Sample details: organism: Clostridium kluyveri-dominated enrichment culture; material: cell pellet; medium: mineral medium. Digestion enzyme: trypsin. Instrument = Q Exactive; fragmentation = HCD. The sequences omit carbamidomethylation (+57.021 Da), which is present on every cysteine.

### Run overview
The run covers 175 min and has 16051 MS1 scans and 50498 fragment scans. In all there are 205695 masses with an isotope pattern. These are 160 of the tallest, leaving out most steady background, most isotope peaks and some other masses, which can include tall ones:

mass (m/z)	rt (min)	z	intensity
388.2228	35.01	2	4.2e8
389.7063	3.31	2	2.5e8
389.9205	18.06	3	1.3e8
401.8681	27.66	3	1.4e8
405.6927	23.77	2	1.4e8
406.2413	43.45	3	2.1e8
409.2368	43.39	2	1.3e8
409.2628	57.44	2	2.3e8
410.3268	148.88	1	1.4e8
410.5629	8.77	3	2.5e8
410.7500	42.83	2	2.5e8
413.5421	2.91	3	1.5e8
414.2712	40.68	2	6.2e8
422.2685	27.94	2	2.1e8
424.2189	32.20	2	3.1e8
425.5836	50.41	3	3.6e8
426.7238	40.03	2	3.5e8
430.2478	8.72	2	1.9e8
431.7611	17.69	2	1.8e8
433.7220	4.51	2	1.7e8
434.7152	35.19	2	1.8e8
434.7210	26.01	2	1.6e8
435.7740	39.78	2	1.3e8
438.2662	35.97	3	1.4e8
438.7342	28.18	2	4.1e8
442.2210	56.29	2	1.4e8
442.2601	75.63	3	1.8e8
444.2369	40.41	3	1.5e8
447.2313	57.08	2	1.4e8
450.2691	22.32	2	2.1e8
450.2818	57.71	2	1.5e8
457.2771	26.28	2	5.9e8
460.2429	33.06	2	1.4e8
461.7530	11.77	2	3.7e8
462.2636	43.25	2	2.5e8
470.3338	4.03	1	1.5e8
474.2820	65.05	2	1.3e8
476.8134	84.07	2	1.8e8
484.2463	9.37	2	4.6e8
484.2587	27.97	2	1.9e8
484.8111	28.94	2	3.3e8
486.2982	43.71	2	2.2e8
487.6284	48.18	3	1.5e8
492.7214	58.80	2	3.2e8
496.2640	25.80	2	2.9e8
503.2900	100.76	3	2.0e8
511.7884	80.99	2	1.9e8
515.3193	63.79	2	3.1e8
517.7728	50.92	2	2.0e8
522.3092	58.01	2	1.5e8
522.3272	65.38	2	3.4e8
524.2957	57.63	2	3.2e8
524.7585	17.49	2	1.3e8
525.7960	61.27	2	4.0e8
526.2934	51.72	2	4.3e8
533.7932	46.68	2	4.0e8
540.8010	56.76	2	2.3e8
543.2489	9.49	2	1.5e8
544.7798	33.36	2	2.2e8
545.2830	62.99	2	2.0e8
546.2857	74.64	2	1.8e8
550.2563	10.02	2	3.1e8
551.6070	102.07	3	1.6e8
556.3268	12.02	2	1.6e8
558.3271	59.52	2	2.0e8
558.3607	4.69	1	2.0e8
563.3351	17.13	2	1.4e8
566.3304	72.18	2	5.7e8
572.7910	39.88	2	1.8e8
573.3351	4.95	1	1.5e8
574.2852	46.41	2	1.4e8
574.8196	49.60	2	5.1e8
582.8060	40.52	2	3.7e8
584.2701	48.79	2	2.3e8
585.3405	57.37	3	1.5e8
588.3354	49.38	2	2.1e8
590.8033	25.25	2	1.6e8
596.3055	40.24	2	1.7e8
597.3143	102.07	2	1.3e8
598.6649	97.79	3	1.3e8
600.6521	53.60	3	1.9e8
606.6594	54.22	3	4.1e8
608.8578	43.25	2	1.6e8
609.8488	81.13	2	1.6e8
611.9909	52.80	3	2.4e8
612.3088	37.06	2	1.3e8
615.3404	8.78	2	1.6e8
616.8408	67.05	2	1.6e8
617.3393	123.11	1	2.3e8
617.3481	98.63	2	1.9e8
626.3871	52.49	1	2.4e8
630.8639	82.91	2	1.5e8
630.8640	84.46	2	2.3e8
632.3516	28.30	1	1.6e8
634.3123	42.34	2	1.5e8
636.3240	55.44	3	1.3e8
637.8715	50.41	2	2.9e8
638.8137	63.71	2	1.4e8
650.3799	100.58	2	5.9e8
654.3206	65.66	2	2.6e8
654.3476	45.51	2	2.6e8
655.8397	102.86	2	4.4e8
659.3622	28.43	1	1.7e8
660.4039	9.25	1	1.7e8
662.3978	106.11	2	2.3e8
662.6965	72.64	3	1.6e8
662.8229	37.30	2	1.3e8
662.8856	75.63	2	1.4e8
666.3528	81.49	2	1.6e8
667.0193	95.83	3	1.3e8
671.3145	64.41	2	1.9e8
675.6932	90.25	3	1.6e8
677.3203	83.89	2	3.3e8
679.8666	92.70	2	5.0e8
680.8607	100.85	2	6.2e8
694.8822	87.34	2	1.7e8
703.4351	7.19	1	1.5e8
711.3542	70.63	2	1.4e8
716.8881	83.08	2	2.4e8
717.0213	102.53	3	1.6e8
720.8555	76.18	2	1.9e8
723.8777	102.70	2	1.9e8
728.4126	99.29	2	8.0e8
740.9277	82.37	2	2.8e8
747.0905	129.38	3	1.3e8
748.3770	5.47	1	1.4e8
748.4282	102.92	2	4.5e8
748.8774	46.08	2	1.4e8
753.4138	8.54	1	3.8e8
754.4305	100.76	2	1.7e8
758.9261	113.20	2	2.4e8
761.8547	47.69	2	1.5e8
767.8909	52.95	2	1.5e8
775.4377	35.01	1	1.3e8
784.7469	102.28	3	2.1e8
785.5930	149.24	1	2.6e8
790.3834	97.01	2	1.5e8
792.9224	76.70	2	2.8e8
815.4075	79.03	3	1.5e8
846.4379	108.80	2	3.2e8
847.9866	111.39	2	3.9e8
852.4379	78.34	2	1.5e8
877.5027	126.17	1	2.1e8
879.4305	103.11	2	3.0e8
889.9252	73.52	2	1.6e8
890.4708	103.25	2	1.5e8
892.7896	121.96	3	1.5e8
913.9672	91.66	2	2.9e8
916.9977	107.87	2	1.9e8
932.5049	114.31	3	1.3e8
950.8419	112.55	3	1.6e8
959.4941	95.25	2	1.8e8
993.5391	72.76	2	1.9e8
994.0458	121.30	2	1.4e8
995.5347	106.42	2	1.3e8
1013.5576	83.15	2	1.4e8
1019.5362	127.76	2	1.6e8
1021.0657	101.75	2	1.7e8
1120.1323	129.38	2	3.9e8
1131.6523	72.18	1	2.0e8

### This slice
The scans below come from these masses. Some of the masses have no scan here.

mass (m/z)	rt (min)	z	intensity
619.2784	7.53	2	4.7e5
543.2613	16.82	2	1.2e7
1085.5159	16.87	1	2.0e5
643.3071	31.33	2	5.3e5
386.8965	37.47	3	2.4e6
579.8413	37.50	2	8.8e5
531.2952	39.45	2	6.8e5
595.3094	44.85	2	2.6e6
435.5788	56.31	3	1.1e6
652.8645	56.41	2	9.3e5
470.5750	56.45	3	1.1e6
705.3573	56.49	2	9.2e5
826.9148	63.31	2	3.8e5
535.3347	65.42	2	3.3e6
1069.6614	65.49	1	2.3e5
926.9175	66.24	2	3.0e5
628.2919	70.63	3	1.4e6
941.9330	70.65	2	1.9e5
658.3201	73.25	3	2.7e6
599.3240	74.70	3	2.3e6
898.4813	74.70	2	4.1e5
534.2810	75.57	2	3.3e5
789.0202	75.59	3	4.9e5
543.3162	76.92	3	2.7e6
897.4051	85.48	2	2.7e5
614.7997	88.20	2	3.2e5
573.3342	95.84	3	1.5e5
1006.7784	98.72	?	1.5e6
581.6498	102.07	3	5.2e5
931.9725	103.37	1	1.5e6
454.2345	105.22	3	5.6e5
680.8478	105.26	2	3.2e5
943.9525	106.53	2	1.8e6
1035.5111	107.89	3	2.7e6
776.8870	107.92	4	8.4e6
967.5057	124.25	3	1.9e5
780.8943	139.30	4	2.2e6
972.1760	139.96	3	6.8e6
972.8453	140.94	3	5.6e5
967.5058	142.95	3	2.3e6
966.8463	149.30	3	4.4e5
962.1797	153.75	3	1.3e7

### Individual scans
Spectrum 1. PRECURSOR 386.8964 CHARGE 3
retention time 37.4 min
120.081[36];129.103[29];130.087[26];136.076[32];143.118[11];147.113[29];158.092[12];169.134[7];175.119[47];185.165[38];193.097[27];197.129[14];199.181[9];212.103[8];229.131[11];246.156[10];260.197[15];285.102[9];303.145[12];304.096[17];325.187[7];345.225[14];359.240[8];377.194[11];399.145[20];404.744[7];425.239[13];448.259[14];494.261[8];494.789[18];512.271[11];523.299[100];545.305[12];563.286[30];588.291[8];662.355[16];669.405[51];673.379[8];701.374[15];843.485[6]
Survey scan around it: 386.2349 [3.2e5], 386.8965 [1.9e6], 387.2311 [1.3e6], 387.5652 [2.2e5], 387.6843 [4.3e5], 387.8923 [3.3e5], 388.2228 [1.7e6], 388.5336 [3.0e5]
Candidate peptides:
1) LGYRPNIVAR (99%)
Fragment ions: 136.076 (imm Y); 143.118 (a2); 158.092 (y1-NH3); 175.119 (y1); 212.103 (PN internal); 229.131 (y2-NH3); 246.156 (y2); 325.187 (PNI internal); 345.225 (y3); 377.194 (GYR internal); 404.744 (y7-NH3++); 448.259 (b8-H2O++); 494.789 (y8++); 523.299 (y9++); 669.405 (y6); 673.379 (a6); 701.374 (b6)

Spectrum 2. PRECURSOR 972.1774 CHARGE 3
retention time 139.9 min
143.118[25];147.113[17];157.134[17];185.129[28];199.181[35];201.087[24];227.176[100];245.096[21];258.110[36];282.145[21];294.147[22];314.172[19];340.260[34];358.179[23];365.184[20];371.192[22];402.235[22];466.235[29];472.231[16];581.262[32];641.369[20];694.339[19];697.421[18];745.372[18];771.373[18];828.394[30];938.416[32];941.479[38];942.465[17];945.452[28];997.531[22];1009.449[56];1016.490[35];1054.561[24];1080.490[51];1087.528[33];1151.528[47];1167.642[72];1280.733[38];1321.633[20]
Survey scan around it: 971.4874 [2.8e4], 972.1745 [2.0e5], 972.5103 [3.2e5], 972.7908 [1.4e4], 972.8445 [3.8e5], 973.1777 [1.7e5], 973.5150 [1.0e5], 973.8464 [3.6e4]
Candidate peptides: unassigned

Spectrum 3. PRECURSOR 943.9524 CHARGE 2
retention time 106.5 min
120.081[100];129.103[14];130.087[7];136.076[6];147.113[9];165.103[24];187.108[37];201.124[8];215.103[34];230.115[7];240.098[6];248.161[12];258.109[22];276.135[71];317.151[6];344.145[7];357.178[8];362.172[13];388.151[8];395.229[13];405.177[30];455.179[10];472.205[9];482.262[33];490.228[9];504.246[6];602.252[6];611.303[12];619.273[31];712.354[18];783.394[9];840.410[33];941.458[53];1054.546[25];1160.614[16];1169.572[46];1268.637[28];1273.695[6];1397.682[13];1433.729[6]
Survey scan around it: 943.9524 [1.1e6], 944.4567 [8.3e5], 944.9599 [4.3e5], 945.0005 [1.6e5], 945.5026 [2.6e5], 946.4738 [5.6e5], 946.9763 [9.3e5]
Candidate peptides:
1) DVFQEVDITGATESFTK (99%)
Fragment ions: 120.081 (imm F); 129.103 (y1-H2O); 130.087 (y1-NH3); 147.113 (y1); 187.108 (a2); 215.103 (b2); 230.115 (TGA internal); 240.098 (QE-H2O internal); 248.161 (y2); 258.109 (QE internal); 276.135 (FQ internal); 344.145 (EVD internal); 357.178 (QEV internal); 362.172 (b3); 395.229 (y3); 405.177 (FQE internal); 472.205 (QEVD internal); 482.262 (y4); 490.228 (b4); 504.246 (VFQE internal); 602.252 (b5-NH3); 611.303 (y5); 619.273 (b5); 712.354 (y6); 783.394 (y7); 840.410 (y8); 941.458 (y9); 1054.546 (y10); 1169.572 (y11); 1268.637 (y12); 1397.682 (y13)

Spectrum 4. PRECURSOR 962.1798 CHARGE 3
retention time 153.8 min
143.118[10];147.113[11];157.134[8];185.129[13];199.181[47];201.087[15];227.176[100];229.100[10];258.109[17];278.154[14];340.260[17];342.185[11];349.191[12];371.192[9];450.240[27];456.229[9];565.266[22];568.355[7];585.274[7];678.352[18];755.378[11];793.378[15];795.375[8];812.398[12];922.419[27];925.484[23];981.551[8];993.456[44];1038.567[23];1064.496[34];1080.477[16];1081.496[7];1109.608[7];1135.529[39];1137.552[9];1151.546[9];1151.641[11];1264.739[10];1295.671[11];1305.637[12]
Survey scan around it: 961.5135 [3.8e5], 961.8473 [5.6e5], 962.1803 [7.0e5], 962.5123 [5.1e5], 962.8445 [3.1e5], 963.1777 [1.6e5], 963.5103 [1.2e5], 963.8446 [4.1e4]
Candidate peptides:
1) ILVPMINEAVGILAEGIASAEDIDTAMK (90%)
Fragment ions: 147.113 (y1); 157.134 (LA-CO internal); 185.129 (LA internal); 199.181 (a2); 201.087 (EA internal); 227.176 (b2); 229.100 (PM internal); 258.109 (AEG internal); 278.154 (y2); 342.185 (PMI internal); 349.191 (y3); 371.192 (LAEG internal); 450.240 (y4); 456.229 (PMIN internal); 565.266 (y5); 585.274 (PMINE internal); 678.352 (y6); 793.378 (y7); 922.419 (y8); 981.551 (b9); 993.456 (y9)

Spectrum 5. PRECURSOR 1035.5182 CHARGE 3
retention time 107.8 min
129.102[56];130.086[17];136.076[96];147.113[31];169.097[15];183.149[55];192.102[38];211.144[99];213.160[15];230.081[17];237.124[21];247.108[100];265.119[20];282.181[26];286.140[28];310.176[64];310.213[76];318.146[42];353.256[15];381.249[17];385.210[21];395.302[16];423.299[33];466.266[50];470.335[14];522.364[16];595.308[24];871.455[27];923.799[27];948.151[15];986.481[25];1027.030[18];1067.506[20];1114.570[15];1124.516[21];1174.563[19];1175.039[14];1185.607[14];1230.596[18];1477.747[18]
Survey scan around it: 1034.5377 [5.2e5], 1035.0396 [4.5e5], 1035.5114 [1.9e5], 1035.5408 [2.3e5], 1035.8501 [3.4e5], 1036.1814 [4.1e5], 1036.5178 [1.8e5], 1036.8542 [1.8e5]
Candidate peptides:
1) YTAPLVLVDKDTSDATDNAKDYIEGVYK (90%)
Fragment ions: 129.102 (y1-H2O); 130.086 (y1-NH3); 136.076 (imm Y); 147.113 (y1); 169.097 (AP internal); 183.149 (PL-CO internal); 211.144 (PL internal); 213.160 (LV internal); 237.124 (a2); 247.108 (b2-H2O); 265.119 (b2); 282.181 (APL internal); 286.140 (EGV internal); 310.176 (y2); 310.213 (PLV internal); 318.146 (b3-H2O); 381.249 (APLV internal); 423.299 (PLVL internal); 466.266 (y4); 522.364 (PLVLV internal); 595.308 (y5); 871.455 (y7); 923.799 (y25+++); 986.481 (y8); 1114.570 (y9); 1124.516 (y20++); 1185.607 (y10); 1230.596 (y22++)

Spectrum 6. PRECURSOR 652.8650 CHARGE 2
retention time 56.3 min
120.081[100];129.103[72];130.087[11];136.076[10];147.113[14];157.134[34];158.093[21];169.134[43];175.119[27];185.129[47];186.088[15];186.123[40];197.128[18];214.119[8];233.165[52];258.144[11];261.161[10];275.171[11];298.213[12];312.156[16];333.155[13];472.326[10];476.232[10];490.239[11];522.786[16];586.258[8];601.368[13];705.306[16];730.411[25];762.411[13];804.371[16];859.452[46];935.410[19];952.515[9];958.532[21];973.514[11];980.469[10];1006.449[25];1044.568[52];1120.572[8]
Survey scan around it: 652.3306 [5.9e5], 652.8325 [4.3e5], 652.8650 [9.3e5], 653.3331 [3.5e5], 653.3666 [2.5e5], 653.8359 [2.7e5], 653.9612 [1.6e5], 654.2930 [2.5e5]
Candidate peptides:
1) FLGKEEELALR (99%)
Fragment ions: 120.081 (imm F); 157.134 (LA-CO internal); 158.093 (y1-NH3); 175.119 (y1); 185.129 (LA internal); 186.123 (GK internal); 233.165 (a2); 258.144 (KE internal); 261.161 (b2); 298.213 (LAL internal); 472.326 (y4); 522.786 (y9++); 601.368 (y5); 730.411 (y6); 859.452 (y7); 1044.568 (y9)

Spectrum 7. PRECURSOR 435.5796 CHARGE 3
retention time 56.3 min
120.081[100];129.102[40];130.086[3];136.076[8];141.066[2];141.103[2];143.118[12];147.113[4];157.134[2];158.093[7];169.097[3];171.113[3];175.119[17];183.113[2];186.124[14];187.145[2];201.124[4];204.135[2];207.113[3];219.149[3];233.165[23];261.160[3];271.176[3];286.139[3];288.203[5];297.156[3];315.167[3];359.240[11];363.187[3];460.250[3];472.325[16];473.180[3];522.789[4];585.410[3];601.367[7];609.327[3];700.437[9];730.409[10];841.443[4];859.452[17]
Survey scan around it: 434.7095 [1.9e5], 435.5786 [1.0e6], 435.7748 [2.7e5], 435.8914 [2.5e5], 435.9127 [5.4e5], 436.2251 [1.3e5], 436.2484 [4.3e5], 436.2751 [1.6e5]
The same neutral mass as scan 6, at another charge and at about the same time. Shared peaks include scan 6's b2, y1, y4, y5, y6, y7 and y9++.
Candidate peptides:
1) FLGKEEELALR (99%)
Fragment ions: 120.081 (imm F); 143.118 (LG-CO internal); 158.093 (y1-NH3); 171.113 (LG internal); 175.119 (y1); 186.124 (GK internal); 233.165 (a2); 261.160 (b2); 271.176 (y2-NH3); 288.203 (y2); 297.156 (GKE-H2O internal); 315.167 (GKE internal); 359.240 (y3); 472.325 (y4); 522.789 (y9++); 601.367 (y5); 730.409 (y6); 841.443 (y7-H2O); 859.452 (y7)

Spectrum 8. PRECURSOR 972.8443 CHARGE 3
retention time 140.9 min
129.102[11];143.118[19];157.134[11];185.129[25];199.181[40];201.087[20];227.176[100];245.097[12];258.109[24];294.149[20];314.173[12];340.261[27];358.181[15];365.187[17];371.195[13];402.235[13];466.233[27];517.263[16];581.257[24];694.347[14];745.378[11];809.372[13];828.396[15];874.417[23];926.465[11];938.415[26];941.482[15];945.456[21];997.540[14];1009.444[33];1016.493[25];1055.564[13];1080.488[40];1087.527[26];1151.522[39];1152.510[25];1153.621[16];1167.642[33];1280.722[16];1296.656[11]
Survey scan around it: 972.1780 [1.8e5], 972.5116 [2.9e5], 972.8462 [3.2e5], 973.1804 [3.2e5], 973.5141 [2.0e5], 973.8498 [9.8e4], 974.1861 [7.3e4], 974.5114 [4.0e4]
Candidate peptides:
1) ILVPM(+15.99)INEAVGILAEGIASAEDIDTAM(+15.99)K (90%)
Fragment ions: 129.102 (y1-H2O); 199.181 (a2); 227.176 (b2); 258.109 (AEG internal); 294.149 (y2); 314.173 (LAE internal); 358.181 (PM(+15.99)I internal); 365.187 (y3); 371.195 (LAEG internal); 402.235 (y4-CH4SO); 466.233 (y4); 517.263 (y5-CH4SO); 581.257 (y5); 694.347 (y6); 745.378 (y7-CH4SO); 809.372 (y7); 874.417 (y8-CH4SO); 938.415 (y8); 945.456 (y9-CH4SO); 997.540 (b9); 1009.444 (y9); 1153.621 (b11)

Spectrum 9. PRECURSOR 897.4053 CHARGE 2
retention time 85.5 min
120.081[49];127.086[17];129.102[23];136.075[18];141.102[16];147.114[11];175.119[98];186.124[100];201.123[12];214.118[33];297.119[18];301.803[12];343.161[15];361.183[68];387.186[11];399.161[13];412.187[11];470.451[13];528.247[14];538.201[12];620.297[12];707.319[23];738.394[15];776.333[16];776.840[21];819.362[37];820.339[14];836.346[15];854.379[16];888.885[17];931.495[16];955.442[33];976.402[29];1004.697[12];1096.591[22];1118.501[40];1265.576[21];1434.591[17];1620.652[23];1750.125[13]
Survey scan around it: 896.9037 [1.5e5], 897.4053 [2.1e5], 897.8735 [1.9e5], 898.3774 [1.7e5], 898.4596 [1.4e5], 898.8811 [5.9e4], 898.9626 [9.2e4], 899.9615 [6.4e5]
Candidate peptides:
1) NVENAFYTFSNTEEK via the M+1 peak (99%)
Fragment ions: 120.081 (imm F); 129.102 (y1-H2O); 136.075 (imm Y); 147.114 (y1); 186.124 (a2); 214.118 (b2); 343.161 (b3); 387.186 (y3-H2O); 412.187 (FYT internal); 528.247 (b5); 620.297 (y5); 707.319 (y6); 854.379 (y7); 955.442 (y8); 1118.501 (y9); 1265.576 (y10)

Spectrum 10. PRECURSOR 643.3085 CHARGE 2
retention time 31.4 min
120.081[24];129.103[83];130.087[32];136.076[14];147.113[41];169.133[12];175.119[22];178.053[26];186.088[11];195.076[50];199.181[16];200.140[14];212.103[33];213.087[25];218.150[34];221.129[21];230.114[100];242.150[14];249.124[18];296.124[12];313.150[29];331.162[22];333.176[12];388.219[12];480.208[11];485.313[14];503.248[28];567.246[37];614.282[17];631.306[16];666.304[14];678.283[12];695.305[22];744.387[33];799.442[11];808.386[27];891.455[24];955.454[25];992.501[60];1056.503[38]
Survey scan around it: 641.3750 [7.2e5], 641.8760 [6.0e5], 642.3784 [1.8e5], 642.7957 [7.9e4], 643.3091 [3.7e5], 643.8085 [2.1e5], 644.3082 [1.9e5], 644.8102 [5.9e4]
Candidate peptides:
1) TQTFLQSM(+15.99)DAK (99%)
Fragment ions: 120.081 (imm F); 129.103 (y1-H2O); 130.087 (y1-NH3); 147.113 (y1); 200.140 (y2-H2O); 212.103 (b2-H2O); 213.087 (b2-NH3); 218.150 (y2); 221.129 (TF-CO internal); 230.114 (b2); 242.150 (LQ internal); 249.124 (TF internal); 313.150 (b3-H2O); 331.162 (b3); 333.176 (y3); 480.208 (y4); 503.248 (y5-CH4SO); 567.246 (y5); 631.306 (y6-CH4SO); 678.283 (y6-NH3); 695.305 (y6); 744.387 (y7-CH4SO); 808.386 (y7); 891.455 (y8-CH4SO); 955.454 (y8); 992.501 (y9-CH4SO); 1056.503 (y9)

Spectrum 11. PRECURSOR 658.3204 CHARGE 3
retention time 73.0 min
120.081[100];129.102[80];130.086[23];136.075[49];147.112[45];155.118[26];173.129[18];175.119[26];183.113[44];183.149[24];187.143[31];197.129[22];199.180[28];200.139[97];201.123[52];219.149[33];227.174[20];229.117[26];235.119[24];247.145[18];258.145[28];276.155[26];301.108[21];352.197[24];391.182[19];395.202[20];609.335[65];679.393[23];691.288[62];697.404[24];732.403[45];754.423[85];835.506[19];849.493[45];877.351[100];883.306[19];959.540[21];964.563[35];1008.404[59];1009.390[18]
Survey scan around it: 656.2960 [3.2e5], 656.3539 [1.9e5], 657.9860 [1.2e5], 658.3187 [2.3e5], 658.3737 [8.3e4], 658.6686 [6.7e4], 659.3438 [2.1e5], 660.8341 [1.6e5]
Candidate peptides:
1) FVIHTVGPIMGEGNEDEK via the M+1 peak (99%)
Fragment ions: 120.081 (imm F); 129.102 (y1-H2O); 130.086 (y1-NH3); 147.112 (y1); 173.129 (TV-CO internal); 183.113 (TV-H2O internal); 201.123 (TV internal); 219.149 (a2); 247.145 (b2); 258.145 (y2-H2O); 276.155 (y2); 352.197 (IHT internal); 391.182 (y3); 395.202 (HTVG internal); 679.393 (b6-H2O); 691.288 (y6); 697.404 (b6); 754.423 (b7); 877.351 (y8); 964.563 (b9); 1008.404 (y9)

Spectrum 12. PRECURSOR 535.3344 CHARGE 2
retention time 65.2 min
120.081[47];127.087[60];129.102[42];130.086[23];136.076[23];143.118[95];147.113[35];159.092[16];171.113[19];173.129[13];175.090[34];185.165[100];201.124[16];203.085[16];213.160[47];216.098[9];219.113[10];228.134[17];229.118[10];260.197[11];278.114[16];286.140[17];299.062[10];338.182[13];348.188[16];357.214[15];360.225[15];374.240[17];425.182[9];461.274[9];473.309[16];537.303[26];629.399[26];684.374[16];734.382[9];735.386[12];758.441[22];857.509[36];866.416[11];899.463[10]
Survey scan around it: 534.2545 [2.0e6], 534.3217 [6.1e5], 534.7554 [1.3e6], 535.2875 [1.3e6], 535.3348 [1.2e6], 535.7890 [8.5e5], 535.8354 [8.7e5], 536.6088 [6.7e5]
Candidate peptides:
1) VIVEGVLNVK (99%)
Fragment ions: 129.102 (y1-H2O); 130.086 (y1-NH3); 147.113 (y1); 185.165 (a2); 213.160 (b2); 286.140 (VEG internal); 360.225 (y3); 473.309 (y4); 629.399 (y6); 758.441 (y7); 857.509 (y8)

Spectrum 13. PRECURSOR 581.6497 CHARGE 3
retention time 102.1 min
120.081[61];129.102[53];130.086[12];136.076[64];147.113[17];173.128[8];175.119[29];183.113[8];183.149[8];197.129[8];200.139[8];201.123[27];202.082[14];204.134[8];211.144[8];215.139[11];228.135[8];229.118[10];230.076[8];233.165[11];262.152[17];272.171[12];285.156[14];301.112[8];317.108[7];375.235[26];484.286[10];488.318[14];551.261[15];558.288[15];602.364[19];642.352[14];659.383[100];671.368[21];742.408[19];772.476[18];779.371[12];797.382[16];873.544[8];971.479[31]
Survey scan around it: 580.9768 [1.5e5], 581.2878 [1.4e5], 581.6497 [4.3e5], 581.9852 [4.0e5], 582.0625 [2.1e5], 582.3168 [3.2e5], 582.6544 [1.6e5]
Candidate peptides:
1) KINSDLANDLGNLLSR (99%)
Fragment ions: 173.128 (LS-CO internal); 175.119 (y1); 183.113 (LS-H2O internal); 200.139 (IN-CO internal); 201.123 (LS internal); 202.082 (NS internal); 228.135 (IN internal); 229.118 (DL internal); 230.076 (ND internal); 262.152 (y2); 285.156 (LGN internal); 301.112 (AND internal); 317.108 (NSD internal); 375.235 (y3); 488.318 (y4); 558.288 (b5); 602.364 (y5); 642.352 (y6-NH3); 659.383 (y6); 671.368 (b6); 742.408 (b7); 971.479 (b9)

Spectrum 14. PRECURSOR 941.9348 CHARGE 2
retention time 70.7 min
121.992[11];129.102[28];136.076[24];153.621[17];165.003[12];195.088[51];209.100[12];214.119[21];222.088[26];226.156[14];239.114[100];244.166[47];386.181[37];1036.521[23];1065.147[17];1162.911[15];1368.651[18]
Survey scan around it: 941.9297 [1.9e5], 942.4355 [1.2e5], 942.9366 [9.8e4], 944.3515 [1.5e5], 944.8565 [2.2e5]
Candidate peptides:
1) THFEDGGTFDQIYQPK (90%)
Fragment ions: 129.102 (y1-H2O); 136.076 (imm Y); 226.156 (y2-H2O); 239.114 (b2); 244.166 (y2); 386.181 (b3); 1368.651 (y12)

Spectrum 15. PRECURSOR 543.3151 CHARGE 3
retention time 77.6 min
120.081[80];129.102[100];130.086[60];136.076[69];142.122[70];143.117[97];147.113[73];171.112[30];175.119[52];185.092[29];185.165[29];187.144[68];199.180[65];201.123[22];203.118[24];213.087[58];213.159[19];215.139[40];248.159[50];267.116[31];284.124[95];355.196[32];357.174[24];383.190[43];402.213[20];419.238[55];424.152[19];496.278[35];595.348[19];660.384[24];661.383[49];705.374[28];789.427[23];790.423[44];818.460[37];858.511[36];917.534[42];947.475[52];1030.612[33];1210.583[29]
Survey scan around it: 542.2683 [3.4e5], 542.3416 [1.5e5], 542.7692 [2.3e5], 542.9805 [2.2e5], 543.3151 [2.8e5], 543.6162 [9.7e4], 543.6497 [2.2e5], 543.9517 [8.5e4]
Candidate peptides:
1) ITPDAVLVIKDDTVK via the M+1 peak (90%)
Fragment ions: 129.102 (y1-H2O); 130.086 (y1-NH3); 147.113 (y1); 187.144 (a2); 215.139 (b2); 284.124 (PDA internal); 383.190 (PDAV internal); 496.278 (PDAVL internal); 595.348 (PDAVLV internal); 705.374 (y6); 818.460 (y7); 917.534 (y8); 1030.612 (y9)

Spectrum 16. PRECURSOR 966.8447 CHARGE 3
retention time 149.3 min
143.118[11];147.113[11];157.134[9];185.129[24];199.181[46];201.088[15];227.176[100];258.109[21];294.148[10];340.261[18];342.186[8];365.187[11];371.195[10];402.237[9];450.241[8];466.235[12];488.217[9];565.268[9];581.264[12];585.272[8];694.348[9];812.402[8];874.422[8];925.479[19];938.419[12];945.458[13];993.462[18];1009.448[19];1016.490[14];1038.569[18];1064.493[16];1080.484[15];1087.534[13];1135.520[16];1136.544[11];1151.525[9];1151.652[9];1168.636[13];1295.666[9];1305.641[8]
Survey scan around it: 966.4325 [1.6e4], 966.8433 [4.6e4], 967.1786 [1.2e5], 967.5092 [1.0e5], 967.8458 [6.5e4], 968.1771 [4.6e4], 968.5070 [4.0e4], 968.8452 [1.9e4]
Candidate peptides: no reliable match

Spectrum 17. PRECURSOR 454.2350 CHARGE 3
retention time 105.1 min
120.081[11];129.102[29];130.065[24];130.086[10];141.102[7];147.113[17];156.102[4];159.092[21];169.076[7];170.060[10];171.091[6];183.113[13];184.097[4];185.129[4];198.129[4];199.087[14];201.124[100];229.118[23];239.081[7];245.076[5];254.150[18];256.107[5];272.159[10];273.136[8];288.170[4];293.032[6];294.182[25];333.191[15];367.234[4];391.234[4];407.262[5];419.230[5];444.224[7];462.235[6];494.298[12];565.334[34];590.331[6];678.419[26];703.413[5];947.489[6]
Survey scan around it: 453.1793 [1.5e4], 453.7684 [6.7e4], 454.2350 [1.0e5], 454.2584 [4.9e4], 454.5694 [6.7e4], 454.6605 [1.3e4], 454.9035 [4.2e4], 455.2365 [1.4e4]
Candidate peptides:
1) NWLDEIKEWK (99%)
Fragment ions: 129.102 (y1-H2O); 130.086 (y1-NH3); 147.113 (y1); 159.092 (imm W); 273.136 (a2); 333.191 (y2); 444.224 (y3-H2O); 462.235 (y3); 590.331 (y4); 703.413 (y5); 947.489 (y7)

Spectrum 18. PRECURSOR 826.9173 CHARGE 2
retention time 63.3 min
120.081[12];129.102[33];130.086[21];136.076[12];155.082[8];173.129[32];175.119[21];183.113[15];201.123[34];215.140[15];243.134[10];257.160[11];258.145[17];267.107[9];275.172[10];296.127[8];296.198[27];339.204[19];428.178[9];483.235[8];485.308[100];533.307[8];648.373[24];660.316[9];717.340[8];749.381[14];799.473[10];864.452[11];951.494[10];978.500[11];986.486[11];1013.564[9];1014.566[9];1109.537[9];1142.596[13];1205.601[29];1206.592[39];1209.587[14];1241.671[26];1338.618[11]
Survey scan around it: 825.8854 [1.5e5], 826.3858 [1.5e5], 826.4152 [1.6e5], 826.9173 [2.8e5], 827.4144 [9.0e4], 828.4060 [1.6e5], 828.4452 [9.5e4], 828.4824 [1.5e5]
Candidate peptides:
1) ISLEGNSSSEYPLQK via the M+1 peak (99%)
Fragment ions: 129.102 (y1-H2O); 130.086 (y1-NH3); 136.076 (imm Y); 173.129 (a2); 183.113 (b2-H2O); 201.123 (b2); 215.140 (LE-CO internal); 243.134 (LE internal); 257.160 (y2-H2O); 258.145 (y2-NH3); 275.172 (y2); 296.198 (b3-H2O); 339.204 (PLQ internal); 485.308 (y4); 648.373 (y5); 717.340 (y13-H2O++); 864.452 (y7); 951.494 (y8); 1209.587 (y11); 1338.618 (y12)

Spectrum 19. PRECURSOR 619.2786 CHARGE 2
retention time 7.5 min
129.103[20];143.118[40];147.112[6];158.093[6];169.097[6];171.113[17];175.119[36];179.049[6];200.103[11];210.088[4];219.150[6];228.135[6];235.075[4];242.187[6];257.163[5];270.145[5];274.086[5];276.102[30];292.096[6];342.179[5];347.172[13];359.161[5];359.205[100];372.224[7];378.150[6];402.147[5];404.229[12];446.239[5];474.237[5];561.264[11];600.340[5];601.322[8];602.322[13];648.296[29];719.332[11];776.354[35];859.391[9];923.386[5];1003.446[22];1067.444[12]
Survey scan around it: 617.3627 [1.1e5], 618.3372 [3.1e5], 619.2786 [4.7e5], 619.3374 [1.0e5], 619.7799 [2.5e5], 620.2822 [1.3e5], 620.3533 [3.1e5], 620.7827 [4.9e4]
Candidate peptides:
1) AVGSM(+15.99)GASSDPSR (99%)
Fragment ions: 143.118 (a2); 158.093 (y1-NH3); 171.113 (b2); 175.119 (y1); 228.135 (b3); 235.075 (SM(+15.99) internal); 274.086 (GSM(+15.99)-H2O internal); 276.102 (M(+15.99)GA internal); 292.096 (GSM(+15.99) internal); 342.179 (y3-NH3); 359.205 (y3); 561.264 (y5); 648.296 (y6); 719.332 (y7); 776.354 (y8); 859.391 (y9-CH4SO); 923.386 (y9); 1003.446 (y11-CH4SO); 1067.444 (y11)

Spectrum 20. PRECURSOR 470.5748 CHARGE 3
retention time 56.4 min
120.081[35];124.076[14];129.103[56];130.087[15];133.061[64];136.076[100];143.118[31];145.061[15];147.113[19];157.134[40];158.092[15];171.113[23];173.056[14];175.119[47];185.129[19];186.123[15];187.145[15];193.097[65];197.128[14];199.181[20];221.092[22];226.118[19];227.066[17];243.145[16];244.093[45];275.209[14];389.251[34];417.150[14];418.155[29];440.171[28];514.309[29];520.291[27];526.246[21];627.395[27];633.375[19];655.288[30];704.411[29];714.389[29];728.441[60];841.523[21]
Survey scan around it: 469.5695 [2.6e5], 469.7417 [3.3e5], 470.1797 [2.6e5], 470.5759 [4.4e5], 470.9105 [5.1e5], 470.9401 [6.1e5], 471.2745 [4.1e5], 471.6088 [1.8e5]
Candidate peptides:
1) DQIGYEALMNKK (99%)
Fragment ions: 129.103 (y1-H2O); 130.087 (y1-NH3); 136.076 (imm Y); 147.113 (y1); 227.066 (b2-NH3); 244.093 (b2); 275.209 (y2); 389.251 (y3); 520.291 (y4); 633.375 (y5); 704.411 (y6)

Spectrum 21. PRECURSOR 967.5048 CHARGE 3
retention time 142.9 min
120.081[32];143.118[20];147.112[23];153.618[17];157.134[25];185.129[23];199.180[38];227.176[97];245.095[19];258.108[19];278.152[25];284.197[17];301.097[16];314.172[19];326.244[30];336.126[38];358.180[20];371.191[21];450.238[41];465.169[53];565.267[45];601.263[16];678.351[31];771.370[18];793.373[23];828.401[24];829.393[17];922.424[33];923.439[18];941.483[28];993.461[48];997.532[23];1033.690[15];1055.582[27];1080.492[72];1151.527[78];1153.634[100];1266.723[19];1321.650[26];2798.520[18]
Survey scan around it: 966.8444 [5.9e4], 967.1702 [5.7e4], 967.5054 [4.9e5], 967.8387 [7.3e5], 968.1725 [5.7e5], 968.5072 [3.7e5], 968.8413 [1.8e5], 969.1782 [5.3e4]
Compared with scan 8, the neutral mass is about 16.02 Da lighter. Shared peaks include that scan's b2, b9 and b11.
Candidate peptides:
1) ILVPM(+15.99)INEAVGILAEGIASAEDIDTAMK (99%)
Fragment ions: 147.112 (y1); 157.134 (LA-CO internal); 185.129 (LA internal); 199.180 (a2); 227.176 (b2); 245.095 (PM(+15.99) internal); 258.108 (AEG internal); 278.152 (y2); 284.197 (GIL internal); 314.172 (LAE internal); 326.244 (b3); 358.180 (PM(+15.99)I internal); 371.191 (LAEG internal); 450.238 (y4); 565.267 (y5); 601.263 (PM(+15.99)INE internal); 678.351 (y6); 793.373 (y7); 922.424 (y8); 993.461 (y9); 997.532 (b9); 1080.492 (y10); 1151.527 (y11); 1153.634 (b11); 1266.723 (b12); 1321.650 (y13)

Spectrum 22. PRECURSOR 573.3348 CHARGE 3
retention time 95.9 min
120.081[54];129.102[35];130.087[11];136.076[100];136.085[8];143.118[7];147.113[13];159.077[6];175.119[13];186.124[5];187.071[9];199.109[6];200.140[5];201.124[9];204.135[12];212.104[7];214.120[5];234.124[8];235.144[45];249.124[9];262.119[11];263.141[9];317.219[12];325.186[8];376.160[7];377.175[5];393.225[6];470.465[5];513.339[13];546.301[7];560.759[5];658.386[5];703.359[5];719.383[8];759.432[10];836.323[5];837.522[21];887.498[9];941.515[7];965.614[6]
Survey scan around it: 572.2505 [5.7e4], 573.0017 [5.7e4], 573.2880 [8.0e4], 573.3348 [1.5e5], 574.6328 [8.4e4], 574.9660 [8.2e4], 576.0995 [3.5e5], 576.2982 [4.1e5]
Candidate peptides:
1) YVNFNIKPNLPVLGK via the M+2 peak (98%)
Fragment ions: 120.081 (imm F); 129.102 (y1-H2O); 130.087 (y1-NH3); 136.076 (imm Y); 147.113 (y1); 186.124 (y2-H2O); 204.135 (y2); 212.104 (PN internal); 214.120 (VN internal); 234.124 (NF-CO internal); 235.144 (a2); 262.119 (NF internal); 263.141 (b2); 317.219 (y3); 325.186 (PNL internal); 376.160 (NFN internal); 513.339 (y5); 837.522 (y8); 965.614 (y9)

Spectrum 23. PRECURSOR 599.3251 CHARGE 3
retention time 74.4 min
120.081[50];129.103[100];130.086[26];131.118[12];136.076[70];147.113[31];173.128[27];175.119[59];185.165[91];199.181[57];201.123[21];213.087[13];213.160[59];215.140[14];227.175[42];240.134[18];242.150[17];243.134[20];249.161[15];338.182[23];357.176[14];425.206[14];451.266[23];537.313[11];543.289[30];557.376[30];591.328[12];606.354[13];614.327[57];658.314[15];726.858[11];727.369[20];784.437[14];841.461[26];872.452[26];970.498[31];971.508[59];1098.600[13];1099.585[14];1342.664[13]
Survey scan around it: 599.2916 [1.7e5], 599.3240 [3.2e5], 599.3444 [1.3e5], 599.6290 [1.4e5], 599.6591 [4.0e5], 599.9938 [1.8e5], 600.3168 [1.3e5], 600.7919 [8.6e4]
Candidate peptides:
1) VLIQDEKENLYIYR (99%)
Fragment ions: 136.076 (imm Y); 175.119 (y1); 185.165 (a2); 213.160 (b2); 338.182 (y2); 357.176 (IQD internal); 451.266 (y3); 614.327 (y4); 726.858 (y11-H2O++); 841.461 (y6); 970.498 (y7); 1098.600 (y8); 1342.664 (y10)

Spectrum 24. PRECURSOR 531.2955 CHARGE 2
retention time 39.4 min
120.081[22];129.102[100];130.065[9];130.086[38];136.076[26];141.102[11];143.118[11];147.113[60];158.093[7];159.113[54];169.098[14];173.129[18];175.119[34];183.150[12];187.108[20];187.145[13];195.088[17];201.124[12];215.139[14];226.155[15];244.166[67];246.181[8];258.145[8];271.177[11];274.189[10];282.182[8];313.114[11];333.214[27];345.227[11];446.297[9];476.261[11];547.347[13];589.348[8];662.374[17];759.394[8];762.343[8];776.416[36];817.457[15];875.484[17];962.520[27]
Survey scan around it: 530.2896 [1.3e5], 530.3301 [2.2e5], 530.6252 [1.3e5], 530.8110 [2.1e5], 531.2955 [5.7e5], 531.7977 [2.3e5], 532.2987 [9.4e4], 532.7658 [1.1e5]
Candidate peptides:
1) VSVNDTISVK (99%)
Fragment ions: 129.102 (y1-H2O); 130.086 (y1-NH3); 147.113 (y1); 159.113 (a2); 169.098 (b2-H2O); 173.129 (IS-CO internal); 187.108 (b2); 187.145 (TI-CO internal); 201.124 (IS internal); 215.139 (TI internal); 246.181 (y2); 333.214 (y3); 446.297 (y4); 547.347 (y5); 662.374 (y6); 759.394 (y7-NH3); 776.416 (y7); 875.484 (y8); 962.520 (y9)

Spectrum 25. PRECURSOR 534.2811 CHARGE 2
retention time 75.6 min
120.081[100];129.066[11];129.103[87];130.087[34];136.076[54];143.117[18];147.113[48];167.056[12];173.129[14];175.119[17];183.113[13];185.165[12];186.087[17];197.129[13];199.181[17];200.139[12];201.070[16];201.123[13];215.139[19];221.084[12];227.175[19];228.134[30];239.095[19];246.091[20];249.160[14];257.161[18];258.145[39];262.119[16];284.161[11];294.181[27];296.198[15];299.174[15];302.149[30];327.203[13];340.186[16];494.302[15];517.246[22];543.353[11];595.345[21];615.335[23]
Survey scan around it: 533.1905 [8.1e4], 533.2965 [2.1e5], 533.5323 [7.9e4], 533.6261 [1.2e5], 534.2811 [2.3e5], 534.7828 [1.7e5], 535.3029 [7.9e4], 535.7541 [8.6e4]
Candidate peptides:
1) MNNLTSIFK (98%)
Fragment ions: 120.081 (imm F); 129.103 (y1-H2O); 130.087 (y1-NH3); 147.113 (y1); 246.091 (b2); 294.181 (y2); 494.302 (y4); 595.345 (y5)

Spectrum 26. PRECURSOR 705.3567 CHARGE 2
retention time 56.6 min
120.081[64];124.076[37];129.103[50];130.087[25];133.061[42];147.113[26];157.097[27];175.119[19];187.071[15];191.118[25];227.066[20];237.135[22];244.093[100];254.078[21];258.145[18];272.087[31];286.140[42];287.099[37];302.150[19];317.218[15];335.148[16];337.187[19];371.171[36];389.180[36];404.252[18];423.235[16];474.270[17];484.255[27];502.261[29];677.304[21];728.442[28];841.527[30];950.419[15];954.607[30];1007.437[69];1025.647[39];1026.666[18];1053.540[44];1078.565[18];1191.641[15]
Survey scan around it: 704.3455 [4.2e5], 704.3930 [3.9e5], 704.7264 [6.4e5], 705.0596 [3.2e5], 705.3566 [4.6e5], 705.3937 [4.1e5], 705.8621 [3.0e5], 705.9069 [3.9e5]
Candidate peptides:
1) DQIGYEALMNKK (90%)
Fragment ions: 129.103 (y1-H2O); 130.087 (y1-NH3); 147.113 (y1); 227.066 (b2-NH3); 244.093 (b2); 1053.540 (y9)

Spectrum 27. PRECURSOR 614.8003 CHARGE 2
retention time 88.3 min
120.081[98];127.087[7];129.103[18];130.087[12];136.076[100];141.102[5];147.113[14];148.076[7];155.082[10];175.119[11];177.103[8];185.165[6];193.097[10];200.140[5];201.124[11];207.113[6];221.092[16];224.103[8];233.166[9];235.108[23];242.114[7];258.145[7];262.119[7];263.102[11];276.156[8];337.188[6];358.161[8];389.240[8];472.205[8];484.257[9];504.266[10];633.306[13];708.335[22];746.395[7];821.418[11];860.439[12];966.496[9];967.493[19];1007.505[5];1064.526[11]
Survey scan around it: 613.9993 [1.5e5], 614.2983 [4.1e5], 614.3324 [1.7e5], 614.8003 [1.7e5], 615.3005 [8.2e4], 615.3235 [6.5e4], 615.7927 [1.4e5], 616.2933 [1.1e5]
Candidate peptides:
1) YGFNIEDIEK via the M+1 peak (99%)
Fragment ions: 120.081 (imm F); 129.103 (y1-H2O); 130.087 (y1-NH3); 136.076 (imm Y); 147.113 (y1); 193.097 (a2); 221.092 (b2); 258.145 (y2-H2O); 262.119 (FN internal); 276.156 (y2); 358.161 (IED internal); 389.240 (y3); 472.205 (NIED internal); 504.266 (y4); 633.306 (y5); 746.395 (y6); 860.439 (y7); 1007.505 (y8); 1064.526 (y9)

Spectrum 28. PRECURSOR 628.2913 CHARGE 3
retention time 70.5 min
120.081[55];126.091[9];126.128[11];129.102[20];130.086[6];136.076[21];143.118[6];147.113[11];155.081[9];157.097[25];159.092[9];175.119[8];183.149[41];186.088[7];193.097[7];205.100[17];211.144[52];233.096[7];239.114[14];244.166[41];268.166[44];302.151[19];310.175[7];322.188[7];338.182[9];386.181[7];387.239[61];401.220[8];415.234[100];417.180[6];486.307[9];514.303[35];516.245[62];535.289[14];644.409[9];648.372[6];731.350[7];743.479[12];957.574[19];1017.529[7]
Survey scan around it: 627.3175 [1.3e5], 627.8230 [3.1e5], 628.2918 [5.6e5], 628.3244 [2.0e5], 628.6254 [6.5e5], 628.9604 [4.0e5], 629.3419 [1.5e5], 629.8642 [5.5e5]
Same neutral mass as scan 14, at another charge and at about the same time. The peaks in common include that scan's b2, b3 and y2.
Candidate peptides:
1) THFEDGGTFDQIYQPK (90%)
Fragment ions: 120.081 (imm F); 129.102 (y1-H2O); 130.086 (y1-NH3); 136.076 (imm Y); 147.113 (y1); 239.114 (b2); 244.166 (y2); 386.181 (b3); 535.289 (y4); 648.372 (y5)

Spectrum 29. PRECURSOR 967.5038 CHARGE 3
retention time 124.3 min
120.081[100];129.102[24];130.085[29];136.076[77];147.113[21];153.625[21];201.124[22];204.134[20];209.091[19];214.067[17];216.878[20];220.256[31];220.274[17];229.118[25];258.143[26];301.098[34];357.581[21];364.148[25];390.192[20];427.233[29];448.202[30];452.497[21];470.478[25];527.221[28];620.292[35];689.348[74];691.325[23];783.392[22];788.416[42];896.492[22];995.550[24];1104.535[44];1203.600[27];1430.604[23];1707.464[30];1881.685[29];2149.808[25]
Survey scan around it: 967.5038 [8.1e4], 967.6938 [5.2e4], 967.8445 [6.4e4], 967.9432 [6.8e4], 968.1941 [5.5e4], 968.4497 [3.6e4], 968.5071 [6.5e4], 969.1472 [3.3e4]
Candidate peptides:
1) QGLGAPSTAIVSVGDVVEVGQM(+15.99)VGAIDEGK via the M+1 peak (80%)
2) QGLGAP(+15.99)STAIVSVGDVVEVGQMVGAIDEGK via the M+1 peak (5%)
Fragment ions (best match): 129.102 (y1-H2O); 130.085 (y1-NH3); 147.113 (y1); 204.134 (y2); 427.233 (b5); 448.202 (y4); 689.348 (y7); 783.392 (b9); 788.416 (y8); 896.492 (b10); 995.550 (b11)

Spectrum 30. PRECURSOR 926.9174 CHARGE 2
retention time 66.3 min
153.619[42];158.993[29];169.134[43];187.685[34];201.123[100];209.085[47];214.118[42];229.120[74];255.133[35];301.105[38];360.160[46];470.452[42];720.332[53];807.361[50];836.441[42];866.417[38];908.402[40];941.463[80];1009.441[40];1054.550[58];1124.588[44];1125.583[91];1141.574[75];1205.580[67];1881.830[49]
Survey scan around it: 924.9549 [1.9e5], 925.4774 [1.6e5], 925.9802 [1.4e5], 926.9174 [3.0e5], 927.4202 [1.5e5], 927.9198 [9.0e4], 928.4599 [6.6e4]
Candidate peptides:
1) DIMSSNPVTTSPDM(+15.99)DVK (40%)
Fragment ions: 201.123 (a2); 229.120 (b2); 360.160 (b3); 720.332 (y6); 807.361 (y7); 908.402 (y8); 1141.574 (y11-CH4SO); 1205.580 (y11)

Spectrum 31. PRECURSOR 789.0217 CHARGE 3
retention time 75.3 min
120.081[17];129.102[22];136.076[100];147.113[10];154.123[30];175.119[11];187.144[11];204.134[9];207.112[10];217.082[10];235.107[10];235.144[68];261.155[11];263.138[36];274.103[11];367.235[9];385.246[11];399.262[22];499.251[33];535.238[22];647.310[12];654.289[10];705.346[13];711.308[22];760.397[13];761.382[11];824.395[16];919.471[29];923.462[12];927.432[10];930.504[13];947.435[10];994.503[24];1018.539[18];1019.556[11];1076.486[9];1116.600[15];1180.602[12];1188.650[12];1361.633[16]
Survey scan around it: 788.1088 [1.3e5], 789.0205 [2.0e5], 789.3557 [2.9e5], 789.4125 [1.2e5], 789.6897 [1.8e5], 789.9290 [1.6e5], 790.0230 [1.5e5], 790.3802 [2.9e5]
Candidate peptides: none found

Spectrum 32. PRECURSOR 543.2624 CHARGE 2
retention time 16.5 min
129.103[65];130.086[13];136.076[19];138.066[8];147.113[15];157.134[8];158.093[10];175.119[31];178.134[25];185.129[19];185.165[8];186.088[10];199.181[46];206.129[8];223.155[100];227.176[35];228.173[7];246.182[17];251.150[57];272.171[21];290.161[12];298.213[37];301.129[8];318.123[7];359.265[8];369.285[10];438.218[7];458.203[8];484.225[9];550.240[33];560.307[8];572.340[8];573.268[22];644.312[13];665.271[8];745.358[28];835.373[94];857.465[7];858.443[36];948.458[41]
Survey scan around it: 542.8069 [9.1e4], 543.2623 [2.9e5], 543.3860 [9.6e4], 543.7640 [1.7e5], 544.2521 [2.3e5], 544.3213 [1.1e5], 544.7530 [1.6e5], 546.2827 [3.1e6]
Candidate peptides:
1) HLGLDNTCR (99%)
Fragment ions: 158.093 (y1-NH3); 175.119 (y1); 223.155 (a2); 251.150 (b2); 290.161 (b3-H2O); 318.123 (y2-NH3); 550.240 (y4); 665.271 (y5); 835.373 (y7); 948.458 (y8)

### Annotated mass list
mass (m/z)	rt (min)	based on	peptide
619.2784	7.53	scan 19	AVGSM(+15.99)GASSDPSR
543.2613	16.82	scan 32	HLGLDNTCR
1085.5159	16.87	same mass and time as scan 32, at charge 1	HLGLDNTCR
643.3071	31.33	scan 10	TQTFLQSM(+15.99)DAK
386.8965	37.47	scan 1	LGYRPNIVAR
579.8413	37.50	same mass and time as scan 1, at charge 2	LGYRPNIVAR
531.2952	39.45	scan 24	VSVNDTISVK
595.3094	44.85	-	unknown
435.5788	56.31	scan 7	FLGKEEELALR
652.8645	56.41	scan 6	FLGKEEELALR
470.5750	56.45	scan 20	DQIGYEALMNKK
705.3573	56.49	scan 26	DQIGYEALMNKK
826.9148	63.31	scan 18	ISLEGNSSSEYPLQK via the M+1 peak
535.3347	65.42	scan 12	VIVEGVLNVK
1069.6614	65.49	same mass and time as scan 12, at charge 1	VIVEGVLNVK
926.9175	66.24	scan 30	DIMSSNPVTTSPDM(+15.99)DVK (only a guess)
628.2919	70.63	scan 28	THFEDGGTFDQIYQPK
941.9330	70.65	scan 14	THFEDGGTFDQIYQPK
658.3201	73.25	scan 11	FVIHTVGPIMGEGNEDEK via the M+1 peak
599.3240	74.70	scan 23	VLIQDEKENLYIYR
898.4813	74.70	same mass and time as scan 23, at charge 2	VLIQDEKENLYIYR
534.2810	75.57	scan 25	MNNLTSIFK
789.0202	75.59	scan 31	unknown
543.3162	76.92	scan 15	ITPDAVLVIKDDTVK via the M+1 peak
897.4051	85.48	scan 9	NVENAFYTFSNTEEK via the M+1 peak
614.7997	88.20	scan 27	YGFNIEDIEK via the M+1 peak
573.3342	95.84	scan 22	YVNFNIKPNLPVLGK via the M+2 peak
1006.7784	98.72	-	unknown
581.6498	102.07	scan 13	KINSDLANDLGNLLSR
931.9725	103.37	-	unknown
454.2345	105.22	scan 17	NWLDEIKEWK
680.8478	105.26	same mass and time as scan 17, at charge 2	NWLDEIKEWK
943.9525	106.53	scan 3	DVFQEVDITGATESFTK
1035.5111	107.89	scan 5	YTAPLVLVDKDTSDATDNAKDYIEGVYK
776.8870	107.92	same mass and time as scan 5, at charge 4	YTAPLVLVDKDTSDATDNAKDYIEGVYK
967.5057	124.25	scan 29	QGLGAPSTAIVSVGDVVEVGQM(+15.99)VGAIDEGK via the M+1 peak (site uncertain)
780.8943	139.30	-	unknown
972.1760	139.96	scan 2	unknown
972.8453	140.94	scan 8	ILVPM(+15.99)INEAVGILAEGIASAEDIDTAM(+15.99)K
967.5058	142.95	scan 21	ILVPM(+15.99)INEAVGILAEGIASAEDIDTAMK
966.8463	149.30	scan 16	unknown
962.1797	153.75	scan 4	ILVPMINEAVGILAEGIASAEDIDTAMK